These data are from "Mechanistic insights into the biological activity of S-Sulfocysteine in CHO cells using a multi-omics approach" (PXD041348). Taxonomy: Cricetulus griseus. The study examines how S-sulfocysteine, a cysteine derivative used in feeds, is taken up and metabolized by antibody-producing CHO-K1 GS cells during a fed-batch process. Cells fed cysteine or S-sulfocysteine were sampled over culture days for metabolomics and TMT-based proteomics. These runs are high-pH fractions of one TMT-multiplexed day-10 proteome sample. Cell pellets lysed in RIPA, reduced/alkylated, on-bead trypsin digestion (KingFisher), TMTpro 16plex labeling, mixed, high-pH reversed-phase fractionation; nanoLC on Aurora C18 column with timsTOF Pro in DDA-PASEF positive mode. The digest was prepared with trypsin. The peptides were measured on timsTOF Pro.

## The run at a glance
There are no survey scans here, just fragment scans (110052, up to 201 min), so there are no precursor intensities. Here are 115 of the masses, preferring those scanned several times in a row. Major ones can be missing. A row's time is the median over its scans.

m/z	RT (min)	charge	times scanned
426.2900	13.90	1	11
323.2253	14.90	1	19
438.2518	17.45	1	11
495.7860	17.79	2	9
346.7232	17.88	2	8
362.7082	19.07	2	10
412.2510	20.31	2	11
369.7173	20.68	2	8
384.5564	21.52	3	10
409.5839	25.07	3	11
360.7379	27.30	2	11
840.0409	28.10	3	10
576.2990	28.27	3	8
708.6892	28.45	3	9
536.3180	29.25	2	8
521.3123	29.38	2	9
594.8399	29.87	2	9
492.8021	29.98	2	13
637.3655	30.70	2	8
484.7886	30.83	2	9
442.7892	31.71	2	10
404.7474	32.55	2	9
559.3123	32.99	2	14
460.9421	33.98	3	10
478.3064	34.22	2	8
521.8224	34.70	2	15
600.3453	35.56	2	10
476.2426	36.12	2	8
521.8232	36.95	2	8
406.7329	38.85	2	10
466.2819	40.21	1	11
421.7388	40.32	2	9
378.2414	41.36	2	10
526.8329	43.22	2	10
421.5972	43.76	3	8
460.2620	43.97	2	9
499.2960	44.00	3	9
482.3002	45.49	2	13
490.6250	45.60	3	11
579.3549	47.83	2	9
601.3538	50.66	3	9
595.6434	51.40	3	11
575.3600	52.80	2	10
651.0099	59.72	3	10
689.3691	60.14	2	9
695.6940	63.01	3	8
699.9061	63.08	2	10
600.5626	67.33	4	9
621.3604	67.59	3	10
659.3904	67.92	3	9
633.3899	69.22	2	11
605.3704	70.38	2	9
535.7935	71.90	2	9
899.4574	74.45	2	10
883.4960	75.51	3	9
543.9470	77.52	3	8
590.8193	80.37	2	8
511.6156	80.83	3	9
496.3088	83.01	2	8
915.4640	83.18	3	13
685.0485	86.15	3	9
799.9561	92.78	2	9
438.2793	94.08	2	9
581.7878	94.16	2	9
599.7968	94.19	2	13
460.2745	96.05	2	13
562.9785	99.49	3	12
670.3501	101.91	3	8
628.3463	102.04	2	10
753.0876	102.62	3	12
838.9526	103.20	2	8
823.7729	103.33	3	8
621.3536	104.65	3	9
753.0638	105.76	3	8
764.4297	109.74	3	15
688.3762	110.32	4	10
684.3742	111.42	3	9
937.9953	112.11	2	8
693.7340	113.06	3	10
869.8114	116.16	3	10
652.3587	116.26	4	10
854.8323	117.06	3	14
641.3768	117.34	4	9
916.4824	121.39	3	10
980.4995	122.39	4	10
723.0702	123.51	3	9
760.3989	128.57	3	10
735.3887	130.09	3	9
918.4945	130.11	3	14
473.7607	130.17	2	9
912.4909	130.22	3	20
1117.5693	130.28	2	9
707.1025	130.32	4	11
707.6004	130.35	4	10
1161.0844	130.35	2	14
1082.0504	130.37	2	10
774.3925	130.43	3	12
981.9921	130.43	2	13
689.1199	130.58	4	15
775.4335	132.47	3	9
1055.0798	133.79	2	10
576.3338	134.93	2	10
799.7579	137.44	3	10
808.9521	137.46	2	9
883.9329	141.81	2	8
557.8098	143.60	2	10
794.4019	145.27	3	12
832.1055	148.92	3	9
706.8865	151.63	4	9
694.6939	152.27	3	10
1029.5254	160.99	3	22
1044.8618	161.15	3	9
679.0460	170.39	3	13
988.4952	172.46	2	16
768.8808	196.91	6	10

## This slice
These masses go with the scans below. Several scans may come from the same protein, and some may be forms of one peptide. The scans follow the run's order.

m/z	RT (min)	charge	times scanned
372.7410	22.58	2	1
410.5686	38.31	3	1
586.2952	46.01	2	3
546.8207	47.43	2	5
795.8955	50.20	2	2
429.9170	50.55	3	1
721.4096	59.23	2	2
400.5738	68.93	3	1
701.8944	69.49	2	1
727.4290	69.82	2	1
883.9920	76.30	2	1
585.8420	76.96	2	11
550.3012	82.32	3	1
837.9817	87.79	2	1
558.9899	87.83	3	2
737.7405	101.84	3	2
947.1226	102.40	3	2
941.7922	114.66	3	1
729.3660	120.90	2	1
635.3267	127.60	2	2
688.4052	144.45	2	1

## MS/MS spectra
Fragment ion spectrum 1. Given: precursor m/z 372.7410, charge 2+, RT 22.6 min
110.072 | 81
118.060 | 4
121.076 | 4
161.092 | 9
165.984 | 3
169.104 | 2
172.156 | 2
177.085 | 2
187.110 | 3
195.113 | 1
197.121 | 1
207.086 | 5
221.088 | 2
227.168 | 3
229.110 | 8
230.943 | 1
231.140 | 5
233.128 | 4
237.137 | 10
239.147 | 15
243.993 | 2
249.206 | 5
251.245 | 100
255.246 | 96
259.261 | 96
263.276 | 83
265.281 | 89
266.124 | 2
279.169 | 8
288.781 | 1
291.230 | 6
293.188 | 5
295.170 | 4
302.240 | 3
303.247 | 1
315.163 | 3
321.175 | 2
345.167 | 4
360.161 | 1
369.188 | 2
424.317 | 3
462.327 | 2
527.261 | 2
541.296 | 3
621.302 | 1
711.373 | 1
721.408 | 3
First choice: unknown

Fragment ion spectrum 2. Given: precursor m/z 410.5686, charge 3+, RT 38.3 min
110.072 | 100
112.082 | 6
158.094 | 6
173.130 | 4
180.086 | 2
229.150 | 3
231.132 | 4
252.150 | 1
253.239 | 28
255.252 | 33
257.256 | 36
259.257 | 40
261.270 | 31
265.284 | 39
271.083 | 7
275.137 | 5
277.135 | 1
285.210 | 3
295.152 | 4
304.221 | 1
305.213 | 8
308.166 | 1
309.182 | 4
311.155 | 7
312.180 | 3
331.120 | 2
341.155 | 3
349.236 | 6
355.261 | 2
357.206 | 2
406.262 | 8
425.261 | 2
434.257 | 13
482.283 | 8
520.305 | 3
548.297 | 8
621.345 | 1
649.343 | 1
First choice: [+304.2071]-ENTVGLHR
How sure: 0.99
Other contenders: none close
Source protein: Mitochondrial-processing peptidase subunit alpha (Pmpca, A0A8C2QE55)
Explained peaks: 312.180 = y2 | 425.261 = y3 | 482.283 = y4 | 434.257 = b1 | 548.297 = b2 | 649.343 = b3 | 158.094 = y1-NH3 | 295.152 = y2-NH3 | 406.262 = a1 | 520.305 = a2 | 621.345 = a3 | 110.072 = immonium H | 305.213 = tag ion

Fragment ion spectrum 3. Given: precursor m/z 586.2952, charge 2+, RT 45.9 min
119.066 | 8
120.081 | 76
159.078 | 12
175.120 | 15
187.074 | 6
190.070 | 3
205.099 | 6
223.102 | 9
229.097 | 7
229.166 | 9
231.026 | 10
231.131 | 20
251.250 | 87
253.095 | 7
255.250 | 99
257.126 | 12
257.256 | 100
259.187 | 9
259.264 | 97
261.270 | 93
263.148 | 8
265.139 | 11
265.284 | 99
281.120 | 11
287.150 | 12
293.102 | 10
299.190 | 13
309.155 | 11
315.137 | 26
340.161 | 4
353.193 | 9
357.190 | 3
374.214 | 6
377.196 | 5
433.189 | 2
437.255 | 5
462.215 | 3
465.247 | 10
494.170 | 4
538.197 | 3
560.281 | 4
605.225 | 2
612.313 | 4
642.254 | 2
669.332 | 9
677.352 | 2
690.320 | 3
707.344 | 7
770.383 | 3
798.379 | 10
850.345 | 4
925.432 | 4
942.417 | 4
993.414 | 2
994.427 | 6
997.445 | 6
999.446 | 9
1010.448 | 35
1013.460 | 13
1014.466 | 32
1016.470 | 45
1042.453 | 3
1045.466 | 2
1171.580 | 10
First choice: [+304.2071]-C[+57.0215]FGEQAR
How sure: 0.90
Other contenders: none close
Source protein: Aminoacyl tRNA synthase complex-interacting multifunctional protein 2 (AIMP2, Q9WVM7)
Explained peaks: 175.120 = y1 | 374.214 = y3 | 560.281 = y5 | 707.344 = y6 | 465.247 = b1 | 612.313 = b2 | 669.332 = b3 | 798.379 = b4 | 357.190 = y3-NH3 | 690.320 = y6-NH3 | 437.255 = a1 | 770.383 = a4 | 1171.580 = precursor | 120.081 = immonium F

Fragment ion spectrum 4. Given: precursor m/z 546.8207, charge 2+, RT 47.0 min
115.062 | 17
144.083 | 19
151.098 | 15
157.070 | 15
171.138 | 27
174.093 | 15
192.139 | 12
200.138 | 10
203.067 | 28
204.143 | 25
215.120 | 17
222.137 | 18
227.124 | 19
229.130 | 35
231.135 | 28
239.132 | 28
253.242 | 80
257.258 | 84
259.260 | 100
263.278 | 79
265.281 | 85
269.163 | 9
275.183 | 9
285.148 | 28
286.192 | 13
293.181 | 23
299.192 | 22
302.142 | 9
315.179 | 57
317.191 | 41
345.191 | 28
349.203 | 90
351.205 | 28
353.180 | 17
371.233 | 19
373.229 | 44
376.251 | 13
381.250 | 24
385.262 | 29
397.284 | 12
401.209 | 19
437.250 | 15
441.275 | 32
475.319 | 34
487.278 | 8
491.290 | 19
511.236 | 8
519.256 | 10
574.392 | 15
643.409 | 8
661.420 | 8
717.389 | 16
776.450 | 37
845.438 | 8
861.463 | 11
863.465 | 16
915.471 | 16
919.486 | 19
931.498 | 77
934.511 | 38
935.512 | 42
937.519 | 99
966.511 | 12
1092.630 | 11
First choice: [+304.2071]-AVVSDAAR
How sure: 0.90
Other contenders: none close
Source protein: Nucleolar protein 11 isoform X5 (Nol11, A0A9J7GB79)
Explained peaks: 317.191 = y3 | 519.256 = y5 | 717.389 = y7 | 376.251 = b1 | 475.319 = b2 | 574.392 = b3 | 661.420 = b4 | 776.450 = b5 | 229.130 = y2-NH3 | 643.409 = b4-H2O | 1092.630 = precursor

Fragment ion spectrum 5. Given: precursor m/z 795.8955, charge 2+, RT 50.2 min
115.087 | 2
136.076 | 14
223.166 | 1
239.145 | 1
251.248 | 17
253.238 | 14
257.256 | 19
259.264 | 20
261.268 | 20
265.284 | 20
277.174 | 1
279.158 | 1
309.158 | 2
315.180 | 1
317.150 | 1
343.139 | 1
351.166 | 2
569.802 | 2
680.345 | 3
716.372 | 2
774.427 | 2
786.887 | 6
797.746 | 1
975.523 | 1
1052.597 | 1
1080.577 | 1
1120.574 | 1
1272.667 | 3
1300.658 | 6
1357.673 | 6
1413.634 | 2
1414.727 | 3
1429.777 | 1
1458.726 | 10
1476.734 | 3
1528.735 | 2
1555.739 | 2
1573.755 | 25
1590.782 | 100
First choice: [+304.2071]-RGPNYTSGYGTN
How sure: 0.75
Other contenders: none close
Source protein: RNA-binding protein FXR1 (FXR1, O70523), if the peptide is right
Explained peaks: 1080.577 = b7 | 1300.658 = b9 | 1357.673 = b10 | 1458.726 = b11 | 975.523 = b6-H2O | 1120.574 = b8-NH3 | 1272.667 = a9 | 786.887 = precursor-H2O 2+ | 1590.782 = precursor | 136.076 = immonium Y

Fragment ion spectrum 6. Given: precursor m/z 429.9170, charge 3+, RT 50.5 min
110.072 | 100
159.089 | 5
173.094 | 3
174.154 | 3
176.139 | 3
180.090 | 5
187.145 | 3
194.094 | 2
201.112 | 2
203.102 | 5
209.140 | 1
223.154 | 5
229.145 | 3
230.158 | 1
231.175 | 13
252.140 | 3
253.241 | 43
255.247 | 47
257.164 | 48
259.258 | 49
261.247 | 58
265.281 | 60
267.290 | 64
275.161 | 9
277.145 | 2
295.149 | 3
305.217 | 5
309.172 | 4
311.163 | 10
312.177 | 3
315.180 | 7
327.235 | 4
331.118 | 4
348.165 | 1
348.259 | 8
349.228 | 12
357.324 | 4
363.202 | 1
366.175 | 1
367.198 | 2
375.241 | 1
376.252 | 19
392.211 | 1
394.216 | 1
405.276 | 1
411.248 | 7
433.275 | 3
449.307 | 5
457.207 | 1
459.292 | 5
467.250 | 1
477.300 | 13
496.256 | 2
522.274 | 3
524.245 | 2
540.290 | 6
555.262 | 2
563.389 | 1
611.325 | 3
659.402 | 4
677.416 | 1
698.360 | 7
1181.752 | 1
First choice: [+304.2071]-ATLSAEVHR
How sure: 0.99
Other contenders: none close
Source protein: Nucleolar protein 11 isoform X5 (Nol11, A0A9J7GB79)
Explained peaks: 312.177 = y2 | 411.248 = y3 | 540.290 = y4 | 611.325 = y5 | 698.360 = y6 | 376.252 = b1 | 477.300 = b2 | 677.416 = b4 | 295.149 = y2-NH3 | 394.216 = y3-NH3 | 522.274 = y4-H2O | 459.292 = b2-H2O | 659.402 = b4-H2O | 348.259 = a1 | 449.307 = a2 | 348.165 = internal EVH-H2O | 366.175 = internal EVH | 110.072 = immonium H | 305.217 = tag ion

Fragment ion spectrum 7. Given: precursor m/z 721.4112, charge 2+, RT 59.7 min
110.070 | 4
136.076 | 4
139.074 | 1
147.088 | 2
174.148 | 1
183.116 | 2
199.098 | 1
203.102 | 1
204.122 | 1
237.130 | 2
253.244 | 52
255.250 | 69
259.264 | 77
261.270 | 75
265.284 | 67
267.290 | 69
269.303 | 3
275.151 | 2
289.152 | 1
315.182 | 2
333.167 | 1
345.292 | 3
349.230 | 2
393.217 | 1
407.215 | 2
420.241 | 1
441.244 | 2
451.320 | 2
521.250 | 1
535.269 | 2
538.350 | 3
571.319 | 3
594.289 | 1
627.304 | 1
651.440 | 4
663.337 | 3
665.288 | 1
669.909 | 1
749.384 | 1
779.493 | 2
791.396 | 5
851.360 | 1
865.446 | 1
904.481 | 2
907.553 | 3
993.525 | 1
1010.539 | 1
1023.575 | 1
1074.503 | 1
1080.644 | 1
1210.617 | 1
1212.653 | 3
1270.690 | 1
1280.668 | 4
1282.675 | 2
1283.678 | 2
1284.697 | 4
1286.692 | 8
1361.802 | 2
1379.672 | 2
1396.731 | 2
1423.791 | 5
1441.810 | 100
First choice: [+304.2071]-DDQQLSK[+304.2071]
How sure: 0.90
Other contenders: none close
Source protein: Nucleolar protein 11 isoform X5 (Nol11, A0A9J7GB79)
Explained peaks: 451.320 = y1 | 538.350 = y2 | 651.440 = y3 | 779.493 = y4 | 907.553 = y5 | 420.241 = b1 | 535.269 = b2 | 663.337 = b3 | 791.396 = b4 | 904.481 = b5 | 1441.810 = precursor

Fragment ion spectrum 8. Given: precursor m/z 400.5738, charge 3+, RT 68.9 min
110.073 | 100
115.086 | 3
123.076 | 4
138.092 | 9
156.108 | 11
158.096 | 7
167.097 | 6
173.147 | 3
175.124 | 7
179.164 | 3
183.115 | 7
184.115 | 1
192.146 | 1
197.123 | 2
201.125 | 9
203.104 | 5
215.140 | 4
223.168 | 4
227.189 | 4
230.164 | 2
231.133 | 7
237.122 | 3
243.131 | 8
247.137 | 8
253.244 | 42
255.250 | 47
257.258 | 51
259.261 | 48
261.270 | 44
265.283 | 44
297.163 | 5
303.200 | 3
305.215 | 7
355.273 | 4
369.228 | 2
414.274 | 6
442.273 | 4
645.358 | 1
First choice: unassigned

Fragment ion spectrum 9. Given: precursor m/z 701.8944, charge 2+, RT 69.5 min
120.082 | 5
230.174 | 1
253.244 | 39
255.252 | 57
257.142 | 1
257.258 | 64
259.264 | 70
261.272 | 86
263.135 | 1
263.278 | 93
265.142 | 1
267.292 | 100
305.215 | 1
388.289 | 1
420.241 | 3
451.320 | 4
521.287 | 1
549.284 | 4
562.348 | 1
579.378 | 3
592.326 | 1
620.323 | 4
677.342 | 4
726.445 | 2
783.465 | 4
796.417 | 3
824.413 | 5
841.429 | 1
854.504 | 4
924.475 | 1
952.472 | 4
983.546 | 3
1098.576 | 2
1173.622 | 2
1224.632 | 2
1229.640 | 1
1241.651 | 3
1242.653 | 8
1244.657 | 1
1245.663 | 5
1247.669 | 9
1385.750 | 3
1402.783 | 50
First choice: [+304.2071]-DEAGFQK[+304.2071]
How sure: 0.90
Other contenders: none close
Source protein: Protein S100-A4 (H671_1g1493, A0A061IQJ9)
Explained peaks: 451.320 = y1 | 579.378 = y2 | 726.445 = y3 | 783.465 = y4 | 854.504 = y5 | 983.546 = y6 | 420.241 = b1 | 549.284 = b2 | 620.323 = b3 | 677.342 = b4 | 824.413 = b5 | 952.472 = b6 | 562.348 = y2-NH3 | 521.287 = a2 | 592.326 = a3 | 796.417 = a5 | 924.475 = a6 | 1402.783 = precursor | 120.082 = immonium F | 305.215 = tag ion

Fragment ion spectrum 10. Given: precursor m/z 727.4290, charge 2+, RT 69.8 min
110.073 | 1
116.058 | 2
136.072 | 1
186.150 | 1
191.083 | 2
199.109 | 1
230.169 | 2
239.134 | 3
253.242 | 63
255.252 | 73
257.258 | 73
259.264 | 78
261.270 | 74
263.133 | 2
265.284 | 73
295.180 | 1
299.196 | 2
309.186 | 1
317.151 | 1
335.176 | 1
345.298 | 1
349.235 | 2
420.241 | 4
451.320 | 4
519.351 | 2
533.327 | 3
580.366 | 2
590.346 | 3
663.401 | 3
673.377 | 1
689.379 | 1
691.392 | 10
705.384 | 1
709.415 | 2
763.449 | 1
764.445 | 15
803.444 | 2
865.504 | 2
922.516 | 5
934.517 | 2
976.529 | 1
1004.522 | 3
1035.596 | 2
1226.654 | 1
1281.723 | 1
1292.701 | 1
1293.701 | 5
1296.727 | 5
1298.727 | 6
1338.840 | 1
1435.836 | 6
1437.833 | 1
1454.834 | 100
First choice: [+304.2071]-DIVNQEK[+304.2071]
How sure: 0.60
Other contenders: [+304.2071]-NGIEREK[+304.2071] (0.10)
Explained peaks under the best match: 451.320 = y1 | 580.366 = y2 | 420.241 = b1 | 533.327 = b2 | 691.392 = y3-NH3
Apparently also in the isolation window: [+304.2071]-DLGTPSEK[+304.2071], 2+, precursor 727.92. Ions: 590.346 = b3 | 764.445 = y4 | 922.516 = y6 | 1004.522 = b7 | 1035.596 = y7

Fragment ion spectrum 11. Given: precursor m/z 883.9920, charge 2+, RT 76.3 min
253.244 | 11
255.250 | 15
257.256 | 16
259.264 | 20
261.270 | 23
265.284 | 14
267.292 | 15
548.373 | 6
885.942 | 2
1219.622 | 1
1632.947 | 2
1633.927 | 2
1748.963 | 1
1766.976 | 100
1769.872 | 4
First choice: [+304.2071]-GPTSASGDEIPK[+304.2071]
How sure: 0.60
Other contenders: none close
Source protein: a variant or close relative of RNA-binding protein FXR1 (FXR1, O70523), if the peptide is right
Explained peaks: 548.373 = y2 | 1219.622 = b10 | 1766.976 = precursor

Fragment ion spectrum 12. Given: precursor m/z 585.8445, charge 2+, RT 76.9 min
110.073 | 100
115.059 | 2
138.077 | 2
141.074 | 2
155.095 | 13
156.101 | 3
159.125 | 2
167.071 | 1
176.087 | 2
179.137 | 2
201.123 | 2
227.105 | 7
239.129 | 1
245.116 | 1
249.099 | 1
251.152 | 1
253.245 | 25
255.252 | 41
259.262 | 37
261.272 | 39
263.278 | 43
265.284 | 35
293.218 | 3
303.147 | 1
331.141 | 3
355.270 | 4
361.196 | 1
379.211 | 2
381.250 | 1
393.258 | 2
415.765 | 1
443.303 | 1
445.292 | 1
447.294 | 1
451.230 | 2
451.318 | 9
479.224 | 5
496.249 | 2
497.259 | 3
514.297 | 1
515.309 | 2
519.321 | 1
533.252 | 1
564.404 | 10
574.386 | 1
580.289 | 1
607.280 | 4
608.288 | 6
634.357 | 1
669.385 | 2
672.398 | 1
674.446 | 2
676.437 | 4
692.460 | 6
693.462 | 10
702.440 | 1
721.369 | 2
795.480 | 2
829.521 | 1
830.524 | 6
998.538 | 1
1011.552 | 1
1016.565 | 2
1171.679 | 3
First choice: unknown

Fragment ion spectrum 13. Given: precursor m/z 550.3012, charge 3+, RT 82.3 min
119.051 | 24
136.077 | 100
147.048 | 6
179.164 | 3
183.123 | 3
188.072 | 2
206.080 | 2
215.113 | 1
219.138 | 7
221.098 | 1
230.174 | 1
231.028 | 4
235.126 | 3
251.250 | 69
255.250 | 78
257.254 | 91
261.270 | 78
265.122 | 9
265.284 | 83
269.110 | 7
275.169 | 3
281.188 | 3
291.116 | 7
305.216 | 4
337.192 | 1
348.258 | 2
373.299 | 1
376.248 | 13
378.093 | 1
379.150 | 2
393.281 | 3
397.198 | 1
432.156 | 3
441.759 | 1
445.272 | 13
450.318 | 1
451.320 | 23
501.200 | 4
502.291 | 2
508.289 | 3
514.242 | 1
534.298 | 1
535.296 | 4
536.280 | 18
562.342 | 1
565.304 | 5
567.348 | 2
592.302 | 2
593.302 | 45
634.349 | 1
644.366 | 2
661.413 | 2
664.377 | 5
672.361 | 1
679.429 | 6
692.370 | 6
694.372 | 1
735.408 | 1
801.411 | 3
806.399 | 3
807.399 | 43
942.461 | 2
First choice: [+304.2071]-AC[+57.0215]GVDYEVK[+304.2071]
How sure: 0.99
Other contenders: none close
Source protein: Beta-arrestin-1 (Arrb1, A0A9J7JK29)
Explained peaks: 451.320 = y1 | 679.429 = y3 | 376.248 = b1 | 536.280 = b2 | 593.302 = b3 | 692.370 = b4 | 807.399 = b5 | 661.413 = y3-H2O | 348.258 = a1 | 508.289 = a2 | 565.304 = a3 | 664.377 = a4 | 432.156 = internal C[+57.0215]GVD | 136.077 = immonium Y | 305.216 = tag ion

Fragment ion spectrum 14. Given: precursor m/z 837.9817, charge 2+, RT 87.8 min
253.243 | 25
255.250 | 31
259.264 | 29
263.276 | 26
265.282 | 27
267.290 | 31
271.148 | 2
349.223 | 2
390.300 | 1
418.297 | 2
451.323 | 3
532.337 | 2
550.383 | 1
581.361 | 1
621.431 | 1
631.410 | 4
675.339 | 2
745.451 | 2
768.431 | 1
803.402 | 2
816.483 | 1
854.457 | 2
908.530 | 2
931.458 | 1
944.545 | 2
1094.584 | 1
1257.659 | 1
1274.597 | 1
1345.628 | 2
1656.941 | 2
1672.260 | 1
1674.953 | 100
First choice: [+304.2071]-IYGESAEAVK[+304.2071]
How sure: 0.90
Other contenders: none close
Source protein: RNA-binding protein FXR1 (FXR1, O70523)
Explained peaks: 451.323 = y1 | 550.383 = y2 | 621.431 = y3 | 908.530 = y6 | 1094.584 = y8 | 1257.659 = y9 | 418.297 = b1 | 581.361 = b2 | 854.457 = b5 | 390.300 = a1 | 1674.953 = precursor

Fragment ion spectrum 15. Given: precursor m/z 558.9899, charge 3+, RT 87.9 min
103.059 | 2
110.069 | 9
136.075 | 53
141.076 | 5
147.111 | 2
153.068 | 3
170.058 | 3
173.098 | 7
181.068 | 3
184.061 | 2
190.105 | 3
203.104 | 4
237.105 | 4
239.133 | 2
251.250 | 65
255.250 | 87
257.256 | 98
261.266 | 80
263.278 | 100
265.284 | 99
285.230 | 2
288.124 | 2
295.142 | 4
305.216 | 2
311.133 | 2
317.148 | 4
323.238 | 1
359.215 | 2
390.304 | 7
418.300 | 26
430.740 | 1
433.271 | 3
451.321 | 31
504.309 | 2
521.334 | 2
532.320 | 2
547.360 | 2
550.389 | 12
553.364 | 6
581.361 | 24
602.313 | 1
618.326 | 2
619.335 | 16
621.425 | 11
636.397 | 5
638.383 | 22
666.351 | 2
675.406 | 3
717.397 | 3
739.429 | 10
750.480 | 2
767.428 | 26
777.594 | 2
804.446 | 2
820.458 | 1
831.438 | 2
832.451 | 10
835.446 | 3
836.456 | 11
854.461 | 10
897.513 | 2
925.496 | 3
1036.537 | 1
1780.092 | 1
Same neutral mass as scan 14, at another charge and at about the same time. Shared peaks include scan 14's b1, b2, b5, y1, y2 and y3.
First choice: [+304.2071]-IYGESAEAVK[+304.2071]
How sure: 0.99
Other contenders: none close
Source protein: RNA-binding protein FXR1 (FXR1, O70523)
Explained peaks: 451.321 = y1 | 550.389 = y2 | 621.425 = y3 | 418.300 = b1 | 581.361 = b2 | 638.383 = b3 | 767.428 = b4 | 854.461 = b5 | 925.496 = b6 | 836.456 = b5-H2O | 1036.537 = b7-H2O | 390.304 = a1 | 553.364 = a2 | 739.429 = a4 | 136.075 = immonium Y | 305.216 = tag ion

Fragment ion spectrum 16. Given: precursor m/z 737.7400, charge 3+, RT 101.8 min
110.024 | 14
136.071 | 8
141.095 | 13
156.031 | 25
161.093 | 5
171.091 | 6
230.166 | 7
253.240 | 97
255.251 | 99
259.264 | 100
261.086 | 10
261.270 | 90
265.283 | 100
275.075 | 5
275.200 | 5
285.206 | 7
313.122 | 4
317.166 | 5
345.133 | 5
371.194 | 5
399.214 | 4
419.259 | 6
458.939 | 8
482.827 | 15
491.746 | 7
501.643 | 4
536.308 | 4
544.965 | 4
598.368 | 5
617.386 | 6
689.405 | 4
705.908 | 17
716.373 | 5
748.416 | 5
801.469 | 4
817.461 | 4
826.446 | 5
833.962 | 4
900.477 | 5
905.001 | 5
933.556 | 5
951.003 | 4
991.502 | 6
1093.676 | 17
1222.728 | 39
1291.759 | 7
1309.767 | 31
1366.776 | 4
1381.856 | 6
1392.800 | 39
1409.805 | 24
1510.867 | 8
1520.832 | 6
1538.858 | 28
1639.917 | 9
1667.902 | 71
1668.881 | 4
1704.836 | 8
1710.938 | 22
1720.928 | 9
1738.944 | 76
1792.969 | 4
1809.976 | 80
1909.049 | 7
First choice: [+304.2071]-NLK[+304.2071]EESTQEAAVLNG
How sure: 0.99
Other contenders: none close
Source protein: RNA-binding protein FXR1 (FXR1, O70523)
Explained peaks: 1792.969 = y14 | 419.259 = b1 | 482.827 = b3 2+ | 1093.676 = b4 | 1222.728 = b5 | 1309.767 = b6 | 705.908 = b7 2+ | 1538.858 = b8 | 1667.902 = b9 | 1738.944 = b10 | 1809.976 = b11 | 1909.049 = b12 | 1291.759 = b6-H2O | 1392.800 = b7-H2O | 1520.832 = b8-H2O | 1720.928 = b10-H2O | 1510.867 = a8 | 1639.917 = a9 | 371.194 = internal EAAV

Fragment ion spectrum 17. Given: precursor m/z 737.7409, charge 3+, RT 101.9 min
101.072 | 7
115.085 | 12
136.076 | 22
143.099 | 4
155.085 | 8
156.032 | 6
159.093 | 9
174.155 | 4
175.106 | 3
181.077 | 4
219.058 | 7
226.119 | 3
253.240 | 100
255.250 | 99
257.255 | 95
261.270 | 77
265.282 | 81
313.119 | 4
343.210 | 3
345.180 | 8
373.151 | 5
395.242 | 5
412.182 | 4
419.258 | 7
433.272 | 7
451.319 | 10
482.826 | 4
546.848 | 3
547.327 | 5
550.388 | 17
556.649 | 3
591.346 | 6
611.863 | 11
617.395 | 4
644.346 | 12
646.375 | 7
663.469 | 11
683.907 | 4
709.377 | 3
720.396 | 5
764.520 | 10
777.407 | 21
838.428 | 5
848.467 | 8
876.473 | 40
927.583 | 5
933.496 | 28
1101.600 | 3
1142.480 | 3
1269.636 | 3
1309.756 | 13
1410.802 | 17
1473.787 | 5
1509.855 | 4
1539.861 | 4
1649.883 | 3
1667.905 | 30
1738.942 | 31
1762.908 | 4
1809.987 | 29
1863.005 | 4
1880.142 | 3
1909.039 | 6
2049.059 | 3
The same precursor as scan 16 and at about the same time. The peaks in common include that scan's b1, b3 2+, b6, b9, b10, b11 and b12.
First choice: [+304.2071]-NLK[+304.2071]EESTQEAAVLNG
How sure: 0.99
Other contenders: none close
Source protein: RNA-binding protein FXR1 (FXR1, O70523)
Explained peaks: 419.258 = b1 | 482.826 = b3 2+ | 611.863 = b5 2+ | 1309.756 = b6 | 1410.802 = b7 | 1667.905 = b9 | 1738.942 = b10 | 1809.987 = b11 | 1909.039 = b12 | 646.375 = b6-H2O 2+ | 1649.883 = b9-H2O | 101.072 = immonium Q

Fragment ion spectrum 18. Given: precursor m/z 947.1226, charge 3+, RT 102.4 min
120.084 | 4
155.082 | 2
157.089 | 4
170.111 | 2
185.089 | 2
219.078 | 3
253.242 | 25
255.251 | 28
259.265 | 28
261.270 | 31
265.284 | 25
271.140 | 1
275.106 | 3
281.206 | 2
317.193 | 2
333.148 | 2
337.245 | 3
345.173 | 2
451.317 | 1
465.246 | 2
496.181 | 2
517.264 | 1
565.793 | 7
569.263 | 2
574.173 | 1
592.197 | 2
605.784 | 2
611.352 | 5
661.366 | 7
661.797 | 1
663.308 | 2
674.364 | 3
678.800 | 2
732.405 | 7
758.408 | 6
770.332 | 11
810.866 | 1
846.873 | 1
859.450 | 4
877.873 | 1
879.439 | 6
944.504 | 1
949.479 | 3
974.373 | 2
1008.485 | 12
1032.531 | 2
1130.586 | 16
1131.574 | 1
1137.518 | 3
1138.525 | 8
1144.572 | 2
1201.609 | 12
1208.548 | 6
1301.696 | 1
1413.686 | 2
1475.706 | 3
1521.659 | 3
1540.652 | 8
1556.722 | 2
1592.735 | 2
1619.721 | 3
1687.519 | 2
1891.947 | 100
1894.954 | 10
First choice: [+304.2071]-C[+57.0215]PVAM[+15.9949]EEADDTVAPSSTFC[+57.0215]K[+304.2071]
How sure: 0.99
Other contenders: none close
Source protein: Beta-arrestin-1 (Arrb1, A0A9J7JK29)
Explained peaks: 451.317 = y1 | 611.352 = y2 | 758.408 = y3 | 859.450 = y4 | 517.264 = y6 2+ | 1130.586 = y7 | 565.793 = y7 2+ | 1201.609 = y8 | 465.246 = b1 | 661.366 = b3 | 732.405 = b4 | 879.439 = b5 | 1008.485 = b6 | 1137.518 = b7 | 1208.548 = b8 | 1521.659 = b11-H2O | 496.181 = internal STFC[+57.0215]

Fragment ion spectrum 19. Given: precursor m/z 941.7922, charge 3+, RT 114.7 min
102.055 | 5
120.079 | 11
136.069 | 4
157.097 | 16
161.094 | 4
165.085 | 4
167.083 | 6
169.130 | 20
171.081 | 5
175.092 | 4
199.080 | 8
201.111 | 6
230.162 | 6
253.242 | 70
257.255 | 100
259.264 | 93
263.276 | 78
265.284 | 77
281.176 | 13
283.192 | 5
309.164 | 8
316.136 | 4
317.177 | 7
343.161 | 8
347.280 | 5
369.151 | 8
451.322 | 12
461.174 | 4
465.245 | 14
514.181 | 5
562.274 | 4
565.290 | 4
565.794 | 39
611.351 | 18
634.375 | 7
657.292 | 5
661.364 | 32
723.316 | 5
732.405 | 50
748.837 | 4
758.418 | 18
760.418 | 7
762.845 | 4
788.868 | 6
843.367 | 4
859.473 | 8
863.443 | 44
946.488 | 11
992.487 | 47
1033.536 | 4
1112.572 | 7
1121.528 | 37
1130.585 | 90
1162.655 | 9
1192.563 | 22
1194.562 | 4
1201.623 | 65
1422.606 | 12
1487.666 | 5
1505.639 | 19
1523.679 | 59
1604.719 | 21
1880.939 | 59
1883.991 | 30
Relative to scan 18, this peptide measures about 15.99 Da lighter. Shared peaks include scan 18's b3, b4, y1, y2, y3, y7, y7 2+ and y8. Shifted by that mass: scan 18's b5 to 863.443, b6 to 992.487, b7 to 1121.528, b8 to 1192.563.
First choice: [+304.2071]-C[+57.0215]PVAMEEADDTVAPSSTFC[+57.0215]K[+304.2071]
How sure: 0.99
Other contenders: none close
Source protein: Beta-arrestin-1 (Arrb1, A0A9J7JK29)
Explained peaks: 451.322 = y1 | 611.351 = y2 | 758.418 = y3 | 859.473 = y4 | 946.488 = y5 | 1033.536 = y6 | 1130.585 = y7 | 565.794 = y7 2+ | 1201.623 = y8 | 465.245 = b1 | 661.364 = b3 | 732.405 = b4 | 863.443 = b5 | 992.487 = b6 | 1121.528 = b7 | 1192.563 = b8 | 1422.606 = b10 | 1523.679 = b11 | 1112.572 = y7-H2O | 1505.639 = b11-H2O | 1604.719 = b12-H2O | 343.161 = internal APSS | 657.292 = internal PVAMEE | 102.055 = immonium E | 120.079 = immonium F

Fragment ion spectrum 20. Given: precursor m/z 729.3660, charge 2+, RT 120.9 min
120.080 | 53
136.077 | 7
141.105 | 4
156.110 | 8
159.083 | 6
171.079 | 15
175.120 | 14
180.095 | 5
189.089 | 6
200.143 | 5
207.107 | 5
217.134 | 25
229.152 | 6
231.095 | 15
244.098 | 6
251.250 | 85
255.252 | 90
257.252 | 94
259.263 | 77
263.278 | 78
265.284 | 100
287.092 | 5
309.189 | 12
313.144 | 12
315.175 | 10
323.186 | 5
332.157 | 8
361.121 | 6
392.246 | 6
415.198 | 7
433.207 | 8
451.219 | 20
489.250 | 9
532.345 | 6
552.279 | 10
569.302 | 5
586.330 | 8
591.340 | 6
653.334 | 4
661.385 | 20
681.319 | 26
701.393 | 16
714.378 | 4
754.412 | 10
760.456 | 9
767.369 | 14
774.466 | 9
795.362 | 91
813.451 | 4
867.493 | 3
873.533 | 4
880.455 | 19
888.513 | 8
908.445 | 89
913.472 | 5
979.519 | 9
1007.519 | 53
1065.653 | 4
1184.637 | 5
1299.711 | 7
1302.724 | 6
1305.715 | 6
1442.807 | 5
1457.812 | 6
First choice: [+304.2071]-SC[+57.0215]ENLVPFST
How sure: 0.99
Other contenders: none close
Source protein: Aminoacyl tRNA synthase complex-interacting multifunctional protein 2 (AIMP2, Q9WVM7)
Explained peaks: 451.219 = y4 | 392.246 = b1 | 552.279 = b2 | 681.319 = b3 | 795.362 = b4 | 908.445 = b5 | 1007.519 = b6 | 189.089 = y2-H2O | 433.207 = y4-H2O | 767.369 = a4 | 880.455 = a5 | 979.519 = a6 | 120.080 = immonium F

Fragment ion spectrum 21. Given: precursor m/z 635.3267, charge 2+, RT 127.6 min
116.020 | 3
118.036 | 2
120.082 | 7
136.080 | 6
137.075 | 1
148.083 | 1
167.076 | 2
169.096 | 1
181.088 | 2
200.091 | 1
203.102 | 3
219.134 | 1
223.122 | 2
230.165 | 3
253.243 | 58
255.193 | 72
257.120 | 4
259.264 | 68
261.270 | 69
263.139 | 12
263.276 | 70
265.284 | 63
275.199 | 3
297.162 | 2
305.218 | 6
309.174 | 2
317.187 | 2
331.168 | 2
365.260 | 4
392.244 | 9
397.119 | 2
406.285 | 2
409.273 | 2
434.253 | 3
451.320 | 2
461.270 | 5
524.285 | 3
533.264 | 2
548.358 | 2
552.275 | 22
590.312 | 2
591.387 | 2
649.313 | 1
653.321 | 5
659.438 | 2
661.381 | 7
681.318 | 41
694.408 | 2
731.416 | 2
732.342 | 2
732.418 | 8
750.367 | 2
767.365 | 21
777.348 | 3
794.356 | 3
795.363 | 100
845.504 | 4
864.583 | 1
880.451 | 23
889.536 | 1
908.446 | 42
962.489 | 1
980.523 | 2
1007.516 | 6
Relative to scan 20, the neutral mass is about 188.08 Da lighter. The peaks in common include that scan's b1, b2, b3, b4, b5 and b6. Moved by the same mass: that scan's y4 to 263.139 (y2 here).
First choice: [+304.2071]-SC[+57.0215]ENLVPF
How sure: 0.95
Other contenders: none close
Source protein: Aminoacyl tRNA synthase complex-interacting multifunctional protein 2 (AIMP2, Q9WVM7)
Explained peaks: 263.139 = y2 | 392.244 = b1 | 552.275 = b2 | 681.318 = b3 | 795.363 = b4 | 908.446 = b5 | 1007.516 = b6 | 777.348 = b4-H2O | 524.285 = a2 | 653.321 = a3 | 767.365 = a4 | 880.451 = a5 | 120.082 = immonium F

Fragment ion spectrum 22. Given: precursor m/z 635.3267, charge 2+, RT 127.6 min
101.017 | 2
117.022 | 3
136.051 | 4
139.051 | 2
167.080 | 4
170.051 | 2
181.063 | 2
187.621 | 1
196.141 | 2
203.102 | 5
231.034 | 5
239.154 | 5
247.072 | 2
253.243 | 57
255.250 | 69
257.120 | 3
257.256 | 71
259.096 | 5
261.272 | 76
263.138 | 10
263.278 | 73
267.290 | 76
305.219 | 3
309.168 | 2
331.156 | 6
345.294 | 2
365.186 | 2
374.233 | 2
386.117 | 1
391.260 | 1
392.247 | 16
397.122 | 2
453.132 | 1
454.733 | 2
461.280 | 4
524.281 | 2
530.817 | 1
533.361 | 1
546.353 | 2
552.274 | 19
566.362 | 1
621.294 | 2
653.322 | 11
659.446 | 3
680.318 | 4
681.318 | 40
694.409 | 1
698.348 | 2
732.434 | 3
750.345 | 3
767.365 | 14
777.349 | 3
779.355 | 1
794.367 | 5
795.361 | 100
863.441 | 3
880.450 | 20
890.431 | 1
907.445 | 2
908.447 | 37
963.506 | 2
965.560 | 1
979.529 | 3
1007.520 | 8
The same precursor as scan 21 and at about the same time. Shared peaks include that scan's b1, b2, b3, b4, b5, b6 and y2.
First choice: [+304.2071]-SC[+57.0215]ENLVPF
How sure: 0.98
Other contenders: none close
Source protein: Aminoacyl tRNA synthase complex-interacting multifunctional protein 2 (AIMP2, Q9WVM7)
Explained peaks: 263.138 = y2 | 392.247 = b1 | 552.274 = b2 | 681.318 = b3 | 795.361 = b4 | 908.447 = b5 | 1007.520 = b6 | 777.349 = b4-H2O | 890.431 = b5-H2O | 524.281 = a2 | 653.322 = a3 | 767.365 = a4 | 880.450 = a5

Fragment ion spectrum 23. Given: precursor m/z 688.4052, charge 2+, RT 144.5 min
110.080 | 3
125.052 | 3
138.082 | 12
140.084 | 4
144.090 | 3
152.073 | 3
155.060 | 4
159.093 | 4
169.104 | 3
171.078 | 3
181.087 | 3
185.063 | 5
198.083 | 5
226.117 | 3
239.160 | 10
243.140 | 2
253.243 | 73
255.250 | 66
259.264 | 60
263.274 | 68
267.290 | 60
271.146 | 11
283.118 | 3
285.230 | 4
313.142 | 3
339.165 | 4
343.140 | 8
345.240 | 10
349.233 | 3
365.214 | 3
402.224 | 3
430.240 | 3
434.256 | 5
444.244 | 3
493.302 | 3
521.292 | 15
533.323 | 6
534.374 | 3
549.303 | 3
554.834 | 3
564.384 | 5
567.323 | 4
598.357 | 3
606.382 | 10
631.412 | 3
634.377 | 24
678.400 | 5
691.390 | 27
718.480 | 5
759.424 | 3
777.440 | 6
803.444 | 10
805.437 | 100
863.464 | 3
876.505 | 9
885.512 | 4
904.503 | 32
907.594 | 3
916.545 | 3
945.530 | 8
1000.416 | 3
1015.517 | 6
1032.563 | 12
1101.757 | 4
First choice: [+304.2071]-ESIGNVQVLL
How sure: 0.95
Other contenders: none close
Source protein: RNA-binding protein FXR1 (FXR1, O70523)
Explained peaks: 434.256 = b1 | 521.292 = b2 | 634.377 = b3 | 691.390 = b4 | 805.437 = b5 | 904.503 = b6 | 1032.563 = b7 | 606.382 = a3 | 777.440 = a5 | 876.505 = a6

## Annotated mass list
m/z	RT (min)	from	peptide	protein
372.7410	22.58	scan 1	unknown	-
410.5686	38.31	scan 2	[+304.2071]-ENTVGLHR	Pmpca
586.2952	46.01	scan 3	[+304.2071]-C[+57.0215]FGEQAR	AIMP2
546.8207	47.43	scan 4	[+304.2071]-AVVSDAAR	Nol11
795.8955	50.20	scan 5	[+304.2071]-RGPNYTSGYGTN (uncertain)	FXR1, if the peptide is right
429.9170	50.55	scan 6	[+304.2071]-ATLSAEVHR	Nol11
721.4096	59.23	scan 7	[+304.2071]-DDQQLSK[+304.2071]	Nol11
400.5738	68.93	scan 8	unknown	-
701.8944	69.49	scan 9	[+304.2071]-DEAGFQK[+304.2071]	Protein S100-A4 (A0A061IQJ9)
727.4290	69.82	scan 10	[+304.2071]-DIVNQEK[+304.2071] (uncertain)	-
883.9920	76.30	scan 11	[+304.2071]-GPTSASGDEIPK[+304.2071] (uncertain)	a variant or close relative of FXR1, if the peptide is right
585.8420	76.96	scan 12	unknown	-
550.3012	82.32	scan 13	[+304.2071]-AC[+57.0215]GVDYEVK[+304.2071]	Arrb1
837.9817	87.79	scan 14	[+304.2071]-IYGESAEAVK[+304.2071]	FXR1
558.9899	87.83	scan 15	[+304.2071]-IYGESAEAVK[+304.2071]	FXR1
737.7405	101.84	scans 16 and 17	[+304.2071]-NLK[+304.2071]EESTQEAAVLNG	FXR1
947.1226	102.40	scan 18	[+304.2071]-C[+57.0215]PVAM[+15.9949]EEADDTVAPSSTFC[+57.0215]K[+304.2071]	Arrb1
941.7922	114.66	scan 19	[+304.2071]-C[+57.0215]PVAMEEADDTVAPSSTFC[+57.0215]K[+304.2071]	Arrb1
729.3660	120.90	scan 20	[+304.2071]-SC[+57.0215]ENLVPFST	AIMP2
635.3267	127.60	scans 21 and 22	[+304.2071]-SC[+57.0215]ENLVPF	AIMP2
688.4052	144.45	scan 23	[+304.2071]-ESIGNVQVLL	FXR1

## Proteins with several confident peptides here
- Scans 3, 20, 21 and 22: 3 peptides of Aminoacyl tRNA synthase complex-interacting multifunctional protein 2 (AIMP2, Q9WVM7). These scans cover residues 168-174 and 305-314 of its 320 residues.
- Scans 4, 6 and 7: 3 peptides of Nucleolar protein 11 isoform X5 (Nol11, A0A9J7GB79). These scans cover residues 112-120, 262-269 and 568-574 of its 732 residues.
- Scans 13, 18 and 19: 2 peptides of Beta-arrestin-1 (Arrb1, A0A9J7JK29). These scans cover residues 151-159 and 263-282 of its 430 residues.
- Scans 14, 15, 16, 17 and 23: 3 peptides of RNA-binding protein FXR1 (FXR1, O70523). These scans cover residues 264-273, 342-351 and 605-619 of its 621 residues. Scans 5 and 11 may belong here too.